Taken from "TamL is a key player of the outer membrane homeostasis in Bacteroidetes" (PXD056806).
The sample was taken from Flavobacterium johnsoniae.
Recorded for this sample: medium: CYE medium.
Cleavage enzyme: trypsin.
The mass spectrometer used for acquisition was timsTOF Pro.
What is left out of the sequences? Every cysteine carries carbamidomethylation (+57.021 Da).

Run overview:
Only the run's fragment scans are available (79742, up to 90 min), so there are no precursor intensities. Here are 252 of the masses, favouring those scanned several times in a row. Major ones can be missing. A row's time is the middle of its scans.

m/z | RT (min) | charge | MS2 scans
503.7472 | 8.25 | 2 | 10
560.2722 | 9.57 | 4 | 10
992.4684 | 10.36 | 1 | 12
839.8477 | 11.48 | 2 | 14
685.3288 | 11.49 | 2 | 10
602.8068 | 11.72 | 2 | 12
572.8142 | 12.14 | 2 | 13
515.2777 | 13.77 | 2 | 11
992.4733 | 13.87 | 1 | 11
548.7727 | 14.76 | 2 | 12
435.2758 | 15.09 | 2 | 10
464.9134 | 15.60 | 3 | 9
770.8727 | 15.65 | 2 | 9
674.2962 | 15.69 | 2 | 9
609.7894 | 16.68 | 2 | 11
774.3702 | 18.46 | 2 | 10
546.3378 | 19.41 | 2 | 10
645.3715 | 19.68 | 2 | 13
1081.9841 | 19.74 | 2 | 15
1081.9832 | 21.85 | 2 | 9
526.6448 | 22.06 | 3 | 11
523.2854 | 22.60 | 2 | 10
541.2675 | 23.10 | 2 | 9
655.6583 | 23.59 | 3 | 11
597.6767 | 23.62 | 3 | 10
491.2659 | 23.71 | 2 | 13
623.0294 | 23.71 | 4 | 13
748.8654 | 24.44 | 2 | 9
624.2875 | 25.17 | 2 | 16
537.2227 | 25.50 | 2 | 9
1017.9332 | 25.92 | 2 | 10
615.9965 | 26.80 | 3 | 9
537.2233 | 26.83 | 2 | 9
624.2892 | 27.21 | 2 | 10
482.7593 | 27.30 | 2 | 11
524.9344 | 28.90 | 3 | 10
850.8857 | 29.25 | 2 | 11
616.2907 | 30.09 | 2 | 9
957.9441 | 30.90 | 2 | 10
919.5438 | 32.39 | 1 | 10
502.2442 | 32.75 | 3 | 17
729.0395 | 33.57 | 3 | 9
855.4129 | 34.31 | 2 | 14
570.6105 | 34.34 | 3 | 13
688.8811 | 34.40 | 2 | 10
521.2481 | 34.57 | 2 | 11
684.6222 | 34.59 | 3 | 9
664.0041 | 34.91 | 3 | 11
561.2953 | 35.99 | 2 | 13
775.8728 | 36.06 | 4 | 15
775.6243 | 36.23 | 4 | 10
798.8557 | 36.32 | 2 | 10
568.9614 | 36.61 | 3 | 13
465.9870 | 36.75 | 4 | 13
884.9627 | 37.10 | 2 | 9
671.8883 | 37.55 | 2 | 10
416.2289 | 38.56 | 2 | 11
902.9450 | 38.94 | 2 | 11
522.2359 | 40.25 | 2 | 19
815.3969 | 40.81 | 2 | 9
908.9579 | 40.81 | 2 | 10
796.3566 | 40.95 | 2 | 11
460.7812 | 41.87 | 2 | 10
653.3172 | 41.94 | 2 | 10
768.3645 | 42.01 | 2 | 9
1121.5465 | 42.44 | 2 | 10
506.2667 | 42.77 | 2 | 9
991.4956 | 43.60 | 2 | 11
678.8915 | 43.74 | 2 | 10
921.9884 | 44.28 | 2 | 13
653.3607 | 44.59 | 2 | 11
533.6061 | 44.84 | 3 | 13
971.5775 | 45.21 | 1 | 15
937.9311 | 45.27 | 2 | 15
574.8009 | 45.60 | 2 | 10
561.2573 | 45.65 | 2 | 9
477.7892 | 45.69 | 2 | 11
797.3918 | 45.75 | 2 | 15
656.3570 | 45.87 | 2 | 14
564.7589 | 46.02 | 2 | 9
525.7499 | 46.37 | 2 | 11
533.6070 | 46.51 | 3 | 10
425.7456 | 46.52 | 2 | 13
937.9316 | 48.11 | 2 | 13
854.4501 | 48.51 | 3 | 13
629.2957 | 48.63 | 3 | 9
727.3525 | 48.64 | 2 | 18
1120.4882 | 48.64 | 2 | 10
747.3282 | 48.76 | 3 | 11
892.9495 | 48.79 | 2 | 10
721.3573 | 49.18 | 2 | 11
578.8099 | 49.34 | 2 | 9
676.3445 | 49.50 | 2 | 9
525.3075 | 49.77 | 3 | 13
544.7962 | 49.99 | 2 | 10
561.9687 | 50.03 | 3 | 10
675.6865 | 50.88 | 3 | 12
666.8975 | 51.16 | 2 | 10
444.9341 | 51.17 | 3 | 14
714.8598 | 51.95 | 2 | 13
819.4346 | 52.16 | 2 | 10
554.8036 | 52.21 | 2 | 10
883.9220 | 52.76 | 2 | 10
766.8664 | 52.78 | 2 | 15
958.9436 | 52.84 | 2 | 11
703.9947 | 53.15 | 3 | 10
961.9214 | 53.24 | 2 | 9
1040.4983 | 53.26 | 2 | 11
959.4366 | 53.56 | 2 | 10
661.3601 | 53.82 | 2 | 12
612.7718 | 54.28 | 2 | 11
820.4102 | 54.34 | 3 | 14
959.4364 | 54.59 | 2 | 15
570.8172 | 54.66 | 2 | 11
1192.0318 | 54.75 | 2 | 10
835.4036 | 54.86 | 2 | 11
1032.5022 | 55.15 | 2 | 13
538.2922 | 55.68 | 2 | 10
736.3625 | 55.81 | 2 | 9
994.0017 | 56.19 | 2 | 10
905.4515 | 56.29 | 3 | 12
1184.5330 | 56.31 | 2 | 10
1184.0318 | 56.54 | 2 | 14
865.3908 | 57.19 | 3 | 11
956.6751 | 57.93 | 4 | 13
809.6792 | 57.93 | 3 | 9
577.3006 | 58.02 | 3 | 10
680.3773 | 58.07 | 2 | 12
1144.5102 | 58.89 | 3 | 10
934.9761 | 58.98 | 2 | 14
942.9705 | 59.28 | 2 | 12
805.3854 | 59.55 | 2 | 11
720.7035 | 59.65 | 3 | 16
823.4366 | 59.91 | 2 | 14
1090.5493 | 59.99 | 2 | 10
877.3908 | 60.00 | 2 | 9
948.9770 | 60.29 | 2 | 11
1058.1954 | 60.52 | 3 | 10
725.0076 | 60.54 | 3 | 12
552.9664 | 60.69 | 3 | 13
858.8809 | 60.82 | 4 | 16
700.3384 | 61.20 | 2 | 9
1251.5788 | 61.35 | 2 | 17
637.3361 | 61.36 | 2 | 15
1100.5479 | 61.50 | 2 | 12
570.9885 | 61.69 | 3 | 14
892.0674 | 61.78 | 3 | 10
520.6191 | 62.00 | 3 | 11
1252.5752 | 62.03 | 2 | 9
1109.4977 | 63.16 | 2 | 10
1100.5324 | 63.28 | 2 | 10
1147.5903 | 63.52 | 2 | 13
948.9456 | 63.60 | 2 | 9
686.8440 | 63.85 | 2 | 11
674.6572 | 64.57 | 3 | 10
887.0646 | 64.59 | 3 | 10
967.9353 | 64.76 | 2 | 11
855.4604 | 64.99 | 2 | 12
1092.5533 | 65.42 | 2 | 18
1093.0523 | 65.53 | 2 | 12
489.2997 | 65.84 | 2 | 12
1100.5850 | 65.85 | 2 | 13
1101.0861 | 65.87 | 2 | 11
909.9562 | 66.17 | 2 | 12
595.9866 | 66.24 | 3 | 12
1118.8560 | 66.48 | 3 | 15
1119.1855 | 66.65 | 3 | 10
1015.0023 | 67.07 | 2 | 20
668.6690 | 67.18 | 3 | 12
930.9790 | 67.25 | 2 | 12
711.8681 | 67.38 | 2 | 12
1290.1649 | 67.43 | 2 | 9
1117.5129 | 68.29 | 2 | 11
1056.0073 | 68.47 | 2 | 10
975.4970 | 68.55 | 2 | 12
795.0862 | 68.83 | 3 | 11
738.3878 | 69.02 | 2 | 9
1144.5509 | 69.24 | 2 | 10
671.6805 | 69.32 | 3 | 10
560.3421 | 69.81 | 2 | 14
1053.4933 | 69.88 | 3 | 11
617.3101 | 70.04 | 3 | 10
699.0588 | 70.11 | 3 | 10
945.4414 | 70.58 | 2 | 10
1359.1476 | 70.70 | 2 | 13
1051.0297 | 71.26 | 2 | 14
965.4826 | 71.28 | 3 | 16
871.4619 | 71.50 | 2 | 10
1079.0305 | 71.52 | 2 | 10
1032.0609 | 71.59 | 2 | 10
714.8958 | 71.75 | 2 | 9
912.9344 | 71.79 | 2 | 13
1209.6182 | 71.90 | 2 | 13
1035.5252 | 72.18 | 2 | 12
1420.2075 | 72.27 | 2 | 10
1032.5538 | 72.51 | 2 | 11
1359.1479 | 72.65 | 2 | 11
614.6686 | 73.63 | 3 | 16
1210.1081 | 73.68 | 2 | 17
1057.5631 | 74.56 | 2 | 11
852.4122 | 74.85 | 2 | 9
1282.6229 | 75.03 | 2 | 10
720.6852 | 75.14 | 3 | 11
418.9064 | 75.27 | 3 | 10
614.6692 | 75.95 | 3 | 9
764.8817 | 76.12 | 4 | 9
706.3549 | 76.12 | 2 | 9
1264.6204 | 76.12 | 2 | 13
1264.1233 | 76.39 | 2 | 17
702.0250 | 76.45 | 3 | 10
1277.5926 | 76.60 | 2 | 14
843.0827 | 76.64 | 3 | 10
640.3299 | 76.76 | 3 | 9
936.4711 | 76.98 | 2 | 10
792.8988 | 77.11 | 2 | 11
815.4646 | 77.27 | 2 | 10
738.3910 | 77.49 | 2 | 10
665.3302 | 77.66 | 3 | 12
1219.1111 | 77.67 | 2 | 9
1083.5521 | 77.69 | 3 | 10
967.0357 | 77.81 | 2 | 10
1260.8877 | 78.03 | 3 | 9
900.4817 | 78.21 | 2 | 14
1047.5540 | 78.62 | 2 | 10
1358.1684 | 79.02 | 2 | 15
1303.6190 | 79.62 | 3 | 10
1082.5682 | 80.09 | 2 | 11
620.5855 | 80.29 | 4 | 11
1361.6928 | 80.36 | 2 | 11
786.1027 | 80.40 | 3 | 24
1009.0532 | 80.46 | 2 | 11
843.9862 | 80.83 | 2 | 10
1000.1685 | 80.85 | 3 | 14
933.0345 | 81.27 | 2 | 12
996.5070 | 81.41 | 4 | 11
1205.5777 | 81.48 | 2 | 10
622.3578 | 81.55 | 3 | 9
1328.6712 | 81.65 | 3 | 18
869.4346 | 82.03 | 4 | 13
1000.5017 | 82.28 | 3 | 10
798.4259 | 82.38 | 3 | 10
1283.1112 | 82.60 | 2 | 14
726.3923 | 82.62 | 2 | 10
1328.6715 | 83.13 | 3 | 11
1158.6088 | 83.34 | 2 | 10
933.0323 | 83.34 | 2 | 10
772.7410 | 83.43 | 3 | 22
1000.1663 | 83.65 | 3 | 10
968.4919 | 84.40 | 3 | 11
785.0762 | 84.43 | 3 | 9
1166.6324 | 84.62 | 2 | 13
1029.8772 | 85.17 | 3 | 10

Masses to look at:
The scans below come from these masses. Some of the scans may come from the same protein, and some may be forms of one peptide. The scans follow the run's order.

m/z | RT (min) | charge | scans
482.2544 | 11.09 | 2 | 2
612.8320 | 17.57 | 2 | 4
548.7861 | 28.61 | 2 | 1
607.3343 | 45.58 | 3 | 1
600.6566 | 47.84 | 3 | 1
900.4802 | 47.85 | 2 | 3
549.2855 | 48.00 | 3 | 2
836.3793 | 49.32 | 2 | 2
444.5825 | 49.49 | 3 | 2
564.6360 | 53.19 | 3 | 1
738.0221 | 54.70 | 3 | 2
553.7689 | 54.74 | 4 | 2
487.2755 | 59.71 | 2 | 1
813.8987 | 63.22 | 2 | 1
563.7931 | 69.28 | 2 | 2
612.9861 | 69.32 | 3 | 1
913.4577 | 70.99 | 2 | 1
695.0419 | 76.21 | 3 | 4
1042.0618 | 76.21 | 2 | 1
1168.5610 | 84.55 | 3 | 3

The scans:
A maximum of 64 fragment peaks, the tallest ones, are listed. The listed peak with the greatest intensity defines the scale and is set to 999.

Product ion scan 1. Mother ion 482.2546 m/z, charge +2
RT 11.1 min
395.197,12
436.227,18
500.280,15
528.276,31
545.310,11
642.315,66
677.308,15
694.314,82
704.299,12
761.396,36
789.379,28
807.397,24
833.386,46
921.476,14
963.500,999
Ion assignments: b6++ 395.197 | y3+ 436.227 | a4+ 500.280 | b4+ 528.276 | b5+ 642.315 | y5+ 694.314 | a6+ 761.396 | b6+ 789.379 | y6-NH3+ 833.386 | parent+ 963.500
Candidate: IREENFR
Certainty: 99%
Protein: Aminopeptidase (Fjoh_4511, A5FBB6)

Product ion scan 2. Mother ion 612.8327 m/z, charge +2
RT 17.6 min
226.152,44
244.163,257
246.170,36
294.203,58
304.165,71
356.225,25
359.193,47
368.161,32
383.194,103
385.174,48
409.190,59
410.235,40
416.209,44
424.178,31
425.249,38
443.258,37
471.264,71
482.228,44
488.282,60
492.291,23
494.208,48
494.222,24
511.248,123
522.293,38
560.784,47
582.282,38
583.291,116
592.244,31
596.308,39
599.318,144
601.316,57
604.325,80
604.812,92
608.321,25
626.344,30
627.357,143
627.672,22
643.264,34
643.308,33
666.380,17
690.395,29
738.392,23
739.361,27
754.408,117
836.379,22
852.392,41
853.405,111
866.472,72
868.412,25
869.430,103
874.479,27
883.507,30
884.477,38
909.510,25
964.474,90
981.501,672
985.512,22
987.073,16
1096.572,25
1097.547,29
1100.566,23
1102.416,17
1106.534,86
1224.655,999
Ion assignments: y2+ 244.163 | b3+ 356.225 | y3+ 359.193 | internal PLGD 383.194 | y4+ 416.209 | a4+ 443.258 | b4+ 471.264 | b5-NH3+ 582.282 | b5+ 599.318 | parent-NH3++ 604.325 | y6+ 626.344 | y7+ 754.408 | b8+ 866.472 | y8+ 869.430 | b9-NH3+ 964.474 | b9+ 981.501 | y10+ 1096.572 | parent+ 1224.655
Candidate: KNLDQPLGDPK
Certainty: 99%
Protein: Aminopeptidase (Fjoh_4511, A5FBB6)

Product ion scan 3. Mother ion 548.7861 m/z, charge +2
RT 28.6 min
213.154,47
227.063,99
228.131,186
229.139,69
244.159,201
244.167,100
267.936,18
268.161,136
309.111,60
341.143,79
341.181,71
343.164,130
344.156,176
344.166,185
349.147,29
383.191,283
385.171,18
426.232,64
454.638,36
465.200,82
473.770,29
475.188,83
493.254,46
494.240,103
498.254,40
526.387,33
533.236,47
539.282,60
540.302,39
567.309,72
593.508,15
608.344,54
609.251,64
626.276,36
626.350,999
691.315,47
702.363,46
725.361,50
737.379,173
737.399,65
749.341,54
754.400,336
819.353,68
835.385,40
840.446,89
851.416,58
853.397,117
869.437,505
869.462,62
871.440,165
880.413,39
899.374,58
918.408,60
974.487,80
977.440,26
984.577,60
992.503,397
Against scan 2, the neutral mass is about 128.09 Da lighter. Recurring here: that scan's y2+, y6+, y7+ and y8+. Moved by the same mass: that scan's b3+ to 228.131 (b2+ here), b4+ to 343.164 (b3+ here), b9+ to 853.397 (b8+ here).
Ion assignments: b2+ 228.131 | y2+ 244.167 | internal DQP 341.143 | y3-H2O+ 341.181 | b3+ 343.164 | internal PLGD 383.191 | y6-H2O+ 608.344 | y6+ 626.350 | y7-NH3+ 737.379 | y7+ 754.400 | b8-H2O+ 835.385 | y8-H2O+ 851.416 | b8+ 853.397 | y8+ 869.437
Candidate: NLDQPLGDPK
Certainty: 90%
Protein: Aminopeptidase (Fjoh_4511, A5FBB6)

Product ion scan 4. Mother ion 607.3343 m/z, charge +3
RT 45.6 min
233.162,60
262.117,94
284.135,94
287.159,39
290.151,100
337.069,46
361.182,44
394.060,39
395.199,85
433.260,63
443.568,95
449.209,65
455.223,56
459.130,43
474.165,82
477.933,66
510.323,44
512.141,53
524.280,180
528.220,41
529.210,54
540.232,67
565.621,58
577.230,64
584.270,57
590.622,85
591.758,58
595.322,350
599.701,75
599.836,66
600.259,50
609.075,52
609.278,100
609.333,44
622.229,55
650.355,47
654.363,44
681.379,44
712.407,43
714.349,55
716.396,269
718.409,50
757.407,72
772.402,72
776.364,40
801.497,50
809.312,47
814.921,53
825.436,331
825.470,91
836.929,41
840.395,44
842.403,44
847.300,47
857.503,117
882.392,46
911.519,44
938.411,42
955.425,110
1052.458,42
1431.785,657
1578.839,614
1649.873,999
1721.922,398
Ion assignments: internal AAF 290.151 | y12++ 716.396 | y14++ 825.436 | y7+ 857.503 | y12+ 1431.785 | y13+ 1578.839 | y14+ 1649.873
Candidate: VAAFANEFIGKYPHKK
Certainty: 90%
Protein: Aminopeptidase (Fjoh_4511, A5FBB6)

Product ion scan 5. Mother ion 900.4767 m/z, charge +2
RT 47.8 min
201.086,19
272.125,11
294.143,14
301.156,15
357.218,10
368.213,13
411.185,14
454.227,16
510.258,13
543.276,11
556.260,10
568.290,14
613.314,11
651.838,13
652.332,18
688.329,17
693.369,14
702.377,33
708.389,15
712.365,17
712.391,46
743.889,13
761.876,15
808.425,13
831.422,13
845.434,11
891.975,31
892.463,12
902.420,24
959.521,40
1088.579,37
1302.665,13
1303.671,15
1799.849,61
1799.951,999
Ion assignments: b6+ 613.314 | y11++ 651.838 | y6+ 702.377 | y12++ 708.389 | b7+ 712.391 | y13++ 743.889 | y14++ 808.425 | y7+ 831.422 | parent-NH3++ 891.975 | y8+ 959.521 | y9+ 1088.579 | y11+ 1302.665 | y11+ 13C 1303.671 | parent+ 1799.951
Candidate: IAEALDVEKENINSVR
Certainty: 99%
Protein: 4-hydroxy-tetrahydrodipicolinate reductase (BKM63_15595, A0A1J7CHR6)

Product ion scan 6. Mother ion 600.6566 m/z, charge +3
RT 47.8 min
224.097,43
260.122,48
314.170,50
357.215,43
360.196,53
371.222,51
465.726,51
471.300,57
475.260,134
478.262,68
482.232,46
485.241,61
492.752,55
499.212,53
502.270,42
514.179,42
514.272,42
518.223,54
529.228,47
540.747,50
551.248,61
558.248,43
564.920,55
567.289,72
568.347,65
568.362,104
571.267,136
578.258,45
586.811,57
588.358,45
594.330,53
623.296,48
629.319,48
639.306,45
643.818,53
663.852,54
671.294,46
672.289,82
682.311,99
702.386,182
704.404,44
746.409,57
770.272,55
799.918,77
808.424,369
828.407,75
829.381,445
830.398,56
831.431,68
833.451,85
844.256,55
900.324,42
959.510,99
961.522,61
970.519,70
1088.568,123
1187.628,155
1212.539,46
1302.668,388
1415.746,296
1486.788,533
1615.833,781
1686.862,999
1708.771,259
Same neutral mass as scan 5, in a different charge state and at about the same time. Shared peaks include scan 5's y6+, y7+, y8+, y9+, y11+ and y14++.
Ion assignments: b3+ 314.170 | internal VEK 357.215 | y4+ 475.260 | y5+ 588.358 | y10++ 594.330 | y6+ 702.386 | y14-NH3++ 799.918 | y14++ 808.424 | y7+ 831.431 | y8+ 959.510 | y9+ 1088.568 | y10+ 1187.628 | y11+ 1302.668 | y12+ 1415.746 | y13+ 1486.788 | y14+ 1615.833 | y15+ 1686.862
Candidate: IAEALDVEKENINSVR
Certainty: 99%
Protein: 4-hydroxy-tetrahydrodipicolinate reductase (BKM63_15595, A0A1J7CHR6)

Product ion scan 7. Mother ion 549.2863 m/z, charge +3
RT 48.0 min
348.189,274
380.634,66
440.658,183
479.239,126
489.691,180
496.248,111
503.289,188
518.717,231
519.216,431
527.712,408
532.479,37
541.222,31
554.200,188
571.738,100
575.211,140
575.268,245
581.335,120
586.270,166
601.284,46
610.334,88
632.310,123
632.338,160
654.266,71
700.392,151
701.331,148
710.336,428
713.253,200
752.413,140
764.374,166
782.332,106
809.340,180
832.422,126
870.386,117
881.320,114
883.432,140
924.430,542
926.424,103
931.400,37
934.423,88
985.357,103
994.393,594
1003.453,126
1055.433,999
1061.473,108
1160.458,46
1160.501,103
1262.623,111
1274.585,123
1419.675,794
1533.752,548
Ion assignments: y4+ 503.289 | y12-H2O++ 701.331 | y12++ 710.336 | y7+ 924.430 | y8+ 1061.473 | y12+ 1419.675
Candidate: IISAISHYEENELK
Certainty: 90%
Protein: 4-hydroxy-tetrahydrodipicolinate reductase (BKM63_15595, A0A1J7CHR6)

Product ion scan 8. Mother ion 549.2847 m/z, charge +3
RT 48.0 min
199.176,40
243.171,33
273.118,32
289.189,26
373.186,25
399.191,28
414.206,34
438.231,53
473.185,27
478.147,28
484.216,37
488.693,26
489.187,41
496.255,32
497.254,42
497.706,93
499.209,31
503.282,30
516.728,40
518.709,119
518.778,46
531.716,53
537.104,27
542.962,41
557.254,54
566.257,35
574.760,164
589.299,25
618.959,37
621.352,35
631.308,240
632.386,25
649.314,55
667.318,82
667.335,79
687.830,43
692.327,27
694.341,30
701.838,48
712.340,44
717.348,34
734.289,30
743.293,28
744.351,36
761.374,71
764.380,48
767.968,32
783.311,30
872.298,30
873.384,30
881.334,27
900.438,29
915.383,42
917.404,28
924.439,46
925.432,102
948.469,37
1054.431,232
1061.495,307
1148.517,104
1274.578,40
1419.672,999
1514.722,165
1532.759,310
Same precursor as scan 7 and at about the same time. Shared peaks include scan 7's y4+, y7+, y8+ and y12+.
Ion assignments: y2-NH3+ 243.171 | y4+ 503.282 | y9-NH3++ 566.257 | y9++ 574.760 | y10++ 631.308 | y12-NH3++ 701.838 | y6-NH3+ 744.351 | y6+ 761.374 | y7+ 924.439 | y8+ 1061.495 | y9+ 1148.517 | y12+ 1419.672 | y13-H2O+ 1514.722 | y13+ 1532.759
Candidate: IISAISHYEENELK
Certainty: 99%
Protein: 4-hydroxy-tetrahydrodipicolinate reductase (BKM63_15595, A0A1J7CHR6)

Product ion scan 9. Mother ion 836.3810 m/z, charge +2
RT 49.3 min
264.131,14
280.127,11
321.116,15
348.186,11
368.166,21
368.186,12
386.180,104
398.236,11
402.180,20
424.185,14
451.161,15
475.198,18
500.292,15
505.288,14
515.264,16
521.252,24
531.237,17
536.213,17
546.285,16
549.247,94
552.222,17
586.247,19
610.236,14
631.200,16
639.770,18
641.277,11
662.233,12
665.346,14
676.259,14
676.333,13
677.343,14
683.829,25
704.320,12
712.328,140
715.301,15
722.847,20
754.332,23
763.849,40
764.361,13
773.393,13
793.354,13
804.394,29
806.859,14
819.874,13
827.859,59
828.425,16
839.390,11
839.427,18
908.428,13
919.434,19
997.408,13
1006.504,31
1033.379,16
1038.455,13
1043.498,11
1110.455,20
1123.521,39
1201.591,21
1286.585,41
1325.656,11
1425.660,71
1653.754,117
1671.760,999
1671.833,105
Ion assignments: b3-H2O+ 368.166 | b3+ 386.180 | internal THY 402.180 | y4+ 505.288 | a4+ 521.252 | b4-H2O+ 531.237 | b4+ 549.247 | y6+ 676.333 | y12++ 712.328 | b13-H2O++ 754.332 | y7+ 804.394 | parent-NH3++ 827.859 | y8+ 919.434 | b9+ 1110.455 | y10+ 1123.521 | y11+ 1286.585 | parent+ 1671.760
Candidate: FTHYGFDQNGMNLK
Certainty: 99%
Protein: Aminopeptidase (Fjoh_4511, A5FBB6)

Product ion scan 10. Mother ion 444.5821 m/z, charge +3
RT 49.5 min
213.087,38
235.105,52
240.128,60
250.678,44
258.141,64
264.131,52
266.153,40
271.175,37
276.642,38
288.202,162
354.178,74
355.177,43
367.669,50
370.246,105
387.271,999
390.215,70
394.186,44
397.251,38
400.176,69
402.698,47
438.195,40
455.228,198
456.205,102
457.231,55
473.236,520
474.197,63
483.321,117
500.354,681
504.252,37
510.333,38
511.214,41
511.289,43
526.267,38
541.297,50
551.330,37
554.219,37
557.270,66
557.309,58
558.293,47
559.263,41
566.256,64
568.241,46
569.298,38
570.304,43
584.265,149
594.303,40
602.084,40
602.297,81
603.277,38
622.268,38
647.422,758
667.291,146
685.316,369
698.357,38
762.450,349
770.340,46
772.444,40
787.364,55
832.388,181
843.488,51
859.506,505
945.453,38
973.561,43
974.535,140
Ion assignments: b2-H2O+ 213.087 | y4++ 250.678 | y2-NH3+ 271.175 | b5-H2O++ 276.642 | y2+ 288.202 | y3-NH3+ 370.246 | y3+ 387.271 | b4-H2O+ 455.228 | b4-NH3+ 456.205 | b4+ 473.236 | internal NPDF 474.197 | y4-NH3+ 483.321 | y4+ 500.354 | y9++ 551.330 | b10-H2O++ 570.304 | y5+ 647.422 | b6+ 685.316 | y6+ 762.450 | b7+ 832.388 | y7+ 859.506 | b8+ 945.453 | y8+ 973.561
Candidate: TEKNPDFIVIR
Certainty: 99%
Protein: Aminopeptidase (Fjoh_4511, A5FBB6)

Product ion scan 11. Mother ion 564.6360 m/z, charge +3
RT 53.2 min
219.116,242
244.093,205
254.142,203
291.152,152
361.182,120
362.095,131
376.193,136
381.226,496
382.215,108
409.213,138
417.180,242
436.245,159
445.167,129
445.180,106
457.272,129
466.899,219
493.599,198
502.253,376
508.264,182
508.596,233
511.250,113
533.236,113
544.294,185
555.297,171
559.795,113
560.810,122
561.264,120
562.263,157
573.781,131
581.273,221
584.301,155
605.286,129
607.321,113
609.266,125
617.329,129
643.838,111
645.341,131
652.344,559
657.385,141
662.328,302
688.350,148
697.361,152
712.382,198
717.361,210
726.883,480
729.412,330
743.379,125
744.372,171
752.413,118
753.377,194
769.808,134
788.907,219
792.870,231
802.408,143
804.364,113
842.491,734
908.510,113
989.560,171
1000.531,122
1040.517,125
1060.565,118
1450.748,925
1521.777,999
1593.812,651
Against scan 4, this peptide measures about 128.09 Da lighter. Shifted by that mass, divided by the ion's charge: that scan's y7+ to 729.412 (y6+ here), y12++ to 652.344 (y11++ here), y13+ to 1450.748 (y12+ here), y14+ to 1521.777 (y13+ here).
Ion assignments: y3+ 381.226 | y4+ 544.294 | y9++ 559.795 | y11-NH3++ 643.838 | y11++ 652.344 | y6-NH3+ 712.382 | y12-NH3++ 717.361 | y6+ 729.412 | y7+ 842.491 | y8+ 989.560 | y12+ 1450.748 | y13+ 1521.777
Candidate: VAAFANEFIGKYPHK
Certainty: 99%
Protein: Aminopeptidase (Fjoh_4511, A5FBB6)

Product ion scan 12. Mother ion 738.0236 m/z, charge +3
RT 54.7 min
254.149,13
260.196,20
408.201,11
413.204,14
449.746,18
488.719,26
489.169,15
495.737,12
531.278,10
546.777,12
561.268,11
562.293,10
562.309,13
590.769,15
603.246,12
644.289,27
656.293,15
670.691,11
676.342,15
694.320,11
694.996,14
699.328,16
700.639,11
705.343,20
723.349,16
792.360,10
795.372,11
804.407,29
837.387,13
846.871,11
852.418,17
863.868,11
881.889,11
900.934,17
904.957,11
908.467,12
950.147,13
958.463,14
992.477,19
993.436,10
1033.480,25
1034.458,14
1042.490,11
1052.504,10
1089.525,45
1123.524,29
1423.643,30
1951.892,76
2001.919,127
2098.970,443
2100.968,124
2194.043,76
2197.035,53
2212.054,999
Against scan 9, the neutral mass is about 540.30 Da heavier. Shared peaks include scan 9's y6+, y7+ and y10+. Shifted by that mass: that scan's b4+ to 1089.525 (b9+ here).
Ion assignments: y2+ 260.196 | b4+ 413.204 | y5+ 562.309 | y6+ 676.342 | y7+ 804.407 | b8-H2O+ 908.467 | b18++ 1033.480 | b9+ 1089.525 | y10+ 1123.524 | y12+ 1423.643 | y17+ 2001.919 | y18+ 2098.970 | parent+ 2212.054
Candidate: IPSDKFTHYGFDQNGMNLK
Certainty: 99%
Protein: Aminopeptidase (Fjoh_4511, A5FBB6)

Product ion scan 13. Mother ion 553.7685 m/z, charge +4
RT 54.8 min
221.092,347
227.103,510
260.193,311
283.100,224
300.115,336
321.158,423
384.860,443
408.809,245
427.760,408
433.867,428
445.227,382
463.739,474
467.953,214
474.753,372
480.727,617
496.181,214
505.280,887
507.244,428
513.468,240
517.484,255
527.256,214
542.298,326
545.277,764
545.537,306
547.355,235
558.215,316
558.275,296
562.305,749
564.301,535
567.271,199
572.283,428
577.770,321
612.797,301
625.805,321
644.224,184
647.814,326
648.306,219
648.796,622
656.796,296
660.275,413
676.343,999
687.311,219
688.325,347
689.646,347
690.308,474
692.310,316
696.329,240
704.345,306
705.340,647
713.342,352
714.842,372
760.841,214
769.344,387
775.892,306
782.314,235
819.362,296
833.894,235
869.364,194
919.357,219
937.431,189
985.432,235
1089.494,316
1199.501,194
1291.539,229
Same neutral mass as scan 12, in a different charge state and at about the same time. Recurring here: that scan's y2+, y5+ and y6+.
Ion assignments: y2+ 260.193 | b8++ 463.739 | y4+ 505.280 | b9++ 545.277 | y5+ 562.305 | y6+ 676.343 | b12-NH3++ 696.329
Candidate: IPSDKFTHYGFDQNGMNLK
Certainty: 90%
Protein: Aminopeptidase (Fjoh_4511, A5FBB6)

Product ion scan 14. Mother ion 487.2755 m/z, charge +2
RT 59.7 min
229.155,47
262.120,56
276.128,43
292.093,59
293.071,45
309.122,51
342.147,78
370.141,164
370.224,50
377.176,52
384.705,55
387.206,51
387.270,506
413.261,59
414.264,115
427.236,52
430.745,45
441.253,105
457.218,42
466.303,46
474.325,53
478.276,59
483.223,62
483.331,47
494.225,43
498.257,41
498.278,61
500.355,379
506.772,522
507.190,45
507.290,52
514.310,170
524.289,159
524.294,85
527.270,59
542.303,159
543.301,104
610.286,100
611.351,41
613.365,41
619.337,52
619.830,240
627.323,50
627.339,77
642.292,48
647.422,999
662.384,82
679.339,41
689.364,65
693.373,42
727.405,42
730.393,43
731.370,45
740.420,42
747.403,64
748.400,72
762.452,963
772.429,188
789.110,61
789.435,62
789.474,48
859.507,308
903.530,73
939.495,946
Relative to scan 10, the neutral mass is about 358.19 Da lighter. Shared peaks include scan 10's y3+, y4+, y5+, y6+ and y7+.
Ion assignments: b3-H2O+ 309.122 | y3+ 387.270 | parent-H2O++ 478.276 | y4-NH3+ 483.331 | y4+ 500.355 | y5+ 647.422 | y6+ 762.452 | y7+ 859.507
Candidate: NPDFIVIR
Certainty: 99%
Protein: Aminopeptidase (Fjoh_4511, A5FBB6)

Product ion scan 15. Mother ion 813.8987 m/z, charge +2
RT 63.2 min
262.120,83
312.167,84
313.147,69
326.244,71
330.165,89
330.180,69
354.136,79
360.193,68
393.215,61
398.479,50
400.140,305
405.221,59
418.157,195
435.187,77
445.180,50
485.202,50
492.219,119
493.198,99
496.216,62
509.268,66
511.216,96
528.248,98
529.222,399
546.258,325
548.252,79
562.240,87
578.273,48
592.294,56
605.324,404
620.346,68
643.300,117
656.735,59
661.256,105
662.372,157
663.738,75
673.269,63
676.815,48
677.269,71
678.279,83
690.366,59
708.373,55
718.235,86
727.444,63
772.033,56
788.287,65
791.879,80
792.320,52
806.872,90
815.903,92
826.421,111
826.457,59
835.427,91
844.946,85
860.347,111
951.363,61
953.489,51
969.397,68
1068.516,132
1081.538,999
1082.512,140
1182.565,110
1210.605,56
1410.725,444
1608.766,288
Ion assignments: internal FN 262.120 | internal NSK-H2O 312.167 | internal NSK 330.180 | y3+ 360.193 | b4-H2O+ 400.140 | b4+ 418.157 | b5-H2O+ 528.248 | b5-NH3+ 529.222 | b5+ 546.258 | y10++ 605.324 | y5+ 620.346 | b6+ 643.300 | y6-NH3+ 690.366 | y9+ 1081.538 | y12+ 1410.725
Candidate: TDNSKPNYSIFNAR
Certainty: 70%
Not ruled out: something else 30%
Protein: Aminopeptidase (Fjoh_4511, A5FBB6), if the peptide is right

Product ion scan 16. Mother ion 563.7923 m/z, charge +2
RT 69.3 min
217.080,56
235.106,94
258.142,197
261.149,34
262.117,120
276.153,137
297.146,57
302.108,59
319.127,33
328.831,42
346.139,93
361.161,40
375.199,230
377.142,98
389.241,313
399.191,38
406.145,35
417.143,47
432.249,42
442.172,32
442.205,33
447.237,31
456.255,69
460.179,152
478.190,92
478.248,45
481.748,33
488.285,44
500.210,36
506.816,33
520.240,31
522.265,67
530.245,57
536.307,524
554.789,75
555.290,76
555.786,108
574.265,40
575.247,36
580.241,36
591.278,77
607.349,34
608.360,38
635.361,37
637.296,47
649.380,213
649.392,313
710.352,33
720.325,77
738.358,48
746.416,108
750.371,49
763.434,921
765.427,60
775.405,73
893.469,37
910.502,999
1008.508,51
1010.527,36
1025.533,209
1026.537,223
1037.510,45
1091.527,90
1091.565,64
Ion assignments: b2+ 217.080 | y2-H2O+ 258.142 | internal FN 262.117 | y2+ 276.153 | b3-H2O+ 346.139 | internal FNL 375.199 | y3+ 389.241 | y7-NH3++ 447.237 | b4-H2O+ 460.179 | b4+ 478.190 | internal NLFI 488.285 | y4+ 536.307 | parent-H2O++ 554.789 | parent-H2O++ 13C 555.290 | b5+ 591.278 | y5+ 649.392 | a6+ 710.352 | b6-H2O+ 720.325 | b6+ 738.358 | y6-NH3+ 746.416 | y6+ 763.434 | y7-NH3+ 893.469 | y7+ 910.502 | y8-NH3+ 1008.508 | y8+ 1025.533 | y8+ 13C 1026.537
Candidate: TDFNLFIEK
Certainty: 99%
Protein: Aminopeptidase (Fjoh_4511, A5FBB6)

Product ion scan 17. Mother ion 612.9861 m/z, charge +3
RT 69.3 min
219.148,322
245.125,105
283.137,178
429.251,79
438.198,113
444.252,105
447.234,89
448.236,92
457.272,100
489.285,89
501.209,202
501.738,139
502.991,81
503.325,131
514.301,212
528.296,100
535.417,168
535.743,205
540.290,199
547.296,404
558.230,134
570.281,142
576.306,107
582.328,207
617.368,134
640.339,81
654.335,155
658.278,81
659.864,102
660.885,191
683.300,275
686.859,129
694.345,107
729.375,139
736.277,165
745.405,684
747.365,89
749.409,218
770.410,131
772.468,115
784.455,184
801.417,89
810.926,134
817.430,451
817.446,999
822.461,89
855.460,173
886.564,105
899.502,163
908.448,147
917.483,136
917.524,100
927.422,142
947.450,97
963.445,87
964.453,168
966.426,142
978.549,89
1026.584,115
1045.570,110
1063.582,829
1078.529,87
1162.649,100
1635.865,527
Ion assignments: b5-H2O+ 501.209 | y4+ 503.325 | b6-H2O+ 558.230 | y5+ 617.368 | b7-NH3+ 658.278 | y6-NH3+ 729.375 | y14++ 745.405 | y7+ 817.446 | y9-H2O+ 1045.570 | y9+ 1063.582 | y10+ 1162.649
Candidate: EAFGNGVVFVAENLKDK
Certainty: 90%
Protein: 4-hydroxy-tetrahydrodipicolinate reductase (BKM63_15595, A0A1J7CHR6)

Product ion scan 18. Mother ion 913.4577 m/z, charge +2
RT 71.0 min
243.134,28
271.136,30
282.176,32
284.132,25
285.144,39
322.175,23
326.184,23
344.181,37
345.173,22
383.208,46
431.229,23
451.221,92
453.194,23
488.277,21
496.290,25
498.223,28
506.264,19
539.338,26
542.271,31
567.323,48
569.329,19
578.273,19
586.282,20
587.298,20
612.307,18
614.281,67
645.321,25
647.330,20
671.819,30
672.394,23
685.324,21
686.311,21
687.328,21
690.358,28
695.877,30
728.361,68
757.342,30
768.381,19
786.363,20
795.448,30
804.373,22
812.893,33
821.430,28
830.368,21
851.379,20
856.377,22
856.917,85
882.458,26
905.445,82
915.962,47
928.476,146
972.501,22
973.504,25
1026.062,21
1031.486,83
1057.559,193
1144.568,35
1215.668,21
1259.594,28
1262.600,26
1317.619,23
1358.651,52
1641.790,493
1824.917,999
Ion assignments: b3+ 282.176 | internal PWV 383.208 | a5+ 539.338 | y4-H2O+ 542.271 | b5+ 567.323 | b7+ 795.448 | y13-NH3++ 812.893 | y14++ 856.917 | y8+ 1031.486 | y9+ 1144.568 | y10+ 1259.594 | y11+ 1358.651 | y13+ 1641.790
Candidate: IAPWVDIEVNEEHFK
Certainty: 99%
Protein: 4-hydroxy-tetrahydrodipicolinate reductase (BKM63_15595, A0A1J7CHR6)

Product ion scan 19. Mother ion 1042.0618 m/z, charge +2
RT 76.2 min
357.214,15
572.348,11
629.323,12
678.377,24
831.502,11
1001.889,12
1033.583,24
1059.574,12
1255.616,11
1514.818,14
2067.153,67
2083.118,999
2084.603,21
Ion assignments: y6+ 678.377 | parent+ 2083.118
Candidate: TILDKPFTFDINPAYSLK
Certainty: 60%
Not ruled out: something else 40%
Protein: Aminopeptidase (Fjoh_4511, A5FBB6), if the peptide is right

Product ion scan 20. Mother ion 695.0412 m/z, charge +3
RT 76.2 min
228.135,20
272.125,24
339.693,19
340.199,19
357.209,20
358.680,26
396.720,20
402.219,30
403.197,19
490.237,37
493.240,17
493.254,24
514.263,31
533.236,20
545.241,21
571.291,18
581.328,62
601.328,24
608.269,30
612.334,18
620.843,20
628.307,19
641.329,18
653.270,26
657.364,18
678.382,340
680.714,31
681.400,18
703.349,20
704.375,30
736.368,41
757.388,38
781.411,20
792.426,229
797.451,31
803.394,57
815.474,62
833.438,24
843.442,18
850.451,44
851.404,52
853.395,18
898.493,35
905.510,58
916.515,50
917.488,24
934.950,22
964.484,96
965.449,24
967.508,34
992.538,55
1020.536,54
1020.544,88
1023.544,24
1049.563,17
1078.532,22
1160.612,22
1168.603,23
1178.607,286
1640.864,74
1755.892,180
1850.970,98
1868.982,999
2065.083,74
Ion assignments: internal IN 228.135 | y6++ 339.693 | y7++ 396.720 | y5+ 581.328 | internal PFTFD 608.269 | y6+ 678.382 | y7+ 792.426 | b7-H2O+ 797.451 | b7+ 815.474 | b8-H2O+ 898.493 | y8+ 905.510 | b8+ 916.515 | y9+ 1020.536 | b10+ 1178.607 | y14+ 1640.864 | y15+ 1755.892 | y16-H2O+ 1850.970 | y16+ 1868.982
Candidate: TILDKPFTFDINPAYSLK
Certainty: 99%
Protein: Aminopeptidase (Fjoh_4511, A5FBB6)

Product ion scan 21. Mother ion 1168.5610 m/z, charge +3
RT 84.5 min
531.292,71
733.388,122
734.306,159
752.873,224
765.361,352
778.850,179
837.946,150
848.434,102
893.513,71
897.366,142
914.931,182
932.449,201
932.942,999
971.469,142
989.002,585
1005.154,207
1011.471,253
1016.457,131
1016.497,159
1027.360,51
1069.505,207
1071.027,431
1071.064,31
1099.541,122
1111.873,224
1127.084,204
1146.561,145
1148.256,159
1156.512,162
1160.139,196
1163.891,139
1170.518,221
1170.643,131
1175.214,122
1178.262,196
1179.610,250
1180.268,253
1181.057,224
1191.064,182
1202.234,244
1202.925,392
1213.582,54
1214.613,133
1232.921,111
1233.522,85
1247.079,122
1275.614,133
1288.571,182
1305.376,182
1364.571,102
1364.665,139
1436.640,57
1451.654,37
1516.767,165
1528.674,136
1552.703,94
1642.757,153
Ion assignments: y7+ 733.388 | y8+ 848.434 | y16++ 932.449 | y17++ 989.002 | y9+ 1011.471 | y19++ 1127.084 | b10-H2O+ 1233.522 | y11+ 1288.571 | y12+ 1451.654 | y13+ 1552.703
Candidate: DLEDPYYNQILYIPTLTYNYYDGFTPGVR
Certainty: 90%
Protein: Aminopeptidase (Fjoh_4511, A5FBB6)

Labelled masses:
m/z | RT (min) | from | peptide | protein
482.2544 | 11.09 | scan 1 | IREENFR | Aminopeptidase (A5FBB6)
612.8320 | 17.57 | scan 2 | KNLDQPLGDPK | Aminopeptidase (A5FBB6)
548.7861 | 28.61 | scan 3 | NLDQPLGDPK | Aminopeptidase (A5FBB6)
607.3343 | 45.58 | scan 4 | VAAFANEFIGKYPHKK | Aminopeptidase (A5FBB6)
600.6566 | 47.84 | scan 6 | IAEALDVEKENINSVR | 4-hydroxy-tetrahydrodipicolinate reductase (A0A1J7CHR6)
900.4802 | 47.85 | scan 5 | IAEALDVEKENINSVR | 4-hydroxy-tetrahydrodipicolinate reductase (A0A1J7CHR6)
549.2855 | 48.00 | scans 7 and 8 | IISAISHYEENELK | 4-hydroxy-tetrahydrodipicolinate reductase (A0A1J7CHR6)
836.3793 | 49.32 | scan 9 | FTHYGFDQNGMNLK | Aminopeptidase (A5FBB6)
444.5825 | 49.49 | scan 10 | TEKNPDFIVIR | Aminopeptidase (A5FBB6)
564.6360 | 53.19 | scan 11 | VAAFANEFIGKYPHK | Aminopeptidase (A5FBB6)
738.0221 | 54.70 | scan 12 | IPSDKFTHYGFDQNGMNLK | Aminopeptidase (A5FBB6)
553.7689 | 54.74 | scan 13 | IPSDKFTHYGFDQNGMNLK | Aminopeptidase (A5FBB6)
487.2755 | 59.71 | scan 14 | NPDFIVIR | Aminopeptidase (A5FBB6)
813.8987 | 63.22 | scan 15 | TDNSKPNYSIFNAR (uncertain) | Aminopeptidase (A5FBB6), if the peptide is right
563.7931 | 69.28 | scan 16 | TDFNLFIEK | Aminopeptidase (A5FBB6)
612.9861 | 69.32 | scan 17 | EAFGNGVVFVAENLKDK | 4-hydroxy-tetrahydrodipicolinate reductase (A0A1J7CHR6)
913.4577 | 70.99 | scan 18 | IAPWVDIEVNEEHFK | 4-hydroxy-tetrahydrodipicolinate reductase (A0A1J7CHR6)
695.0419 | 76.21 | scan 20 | TILDKPFTFDINPAYSLK | Aminopeptidase (A5FBB6)
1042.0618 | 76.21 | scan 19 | TILDKPFTFDINPAYSLK (uncertain) | Aminopeptidase (A5FBB6), if the peptide is right
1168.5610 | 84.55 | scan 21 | DLEDPYYNQILYIPTLTYNYYDGFTPGVR | Aminopeptidase (A5FBB6)

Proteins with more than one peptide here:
- Scans 1, 2, 3, 4, 9, 10, 11, 12, 13, 14, 16, 20 and 21: 12 peptides of Aminopeptidase (Fjoh_4511, A5FBB6). These scans cover residues 88-98, 119-137, 208-216, 251-266, 381-391, 570-598, 603-620 and 672-678 of its 915 residues. Scans 15 and 19 may belong here too.
- Scans 5, 6, 7, 8, 17 and 18: 4 peptides of 4-hydroxy-tetrahydrodipicolinate reductase (BKM63_15595, A0A1J7CHR6). These scans cover residues 99-112, 146-160, 172-187 and 216-232 of its 249 residues.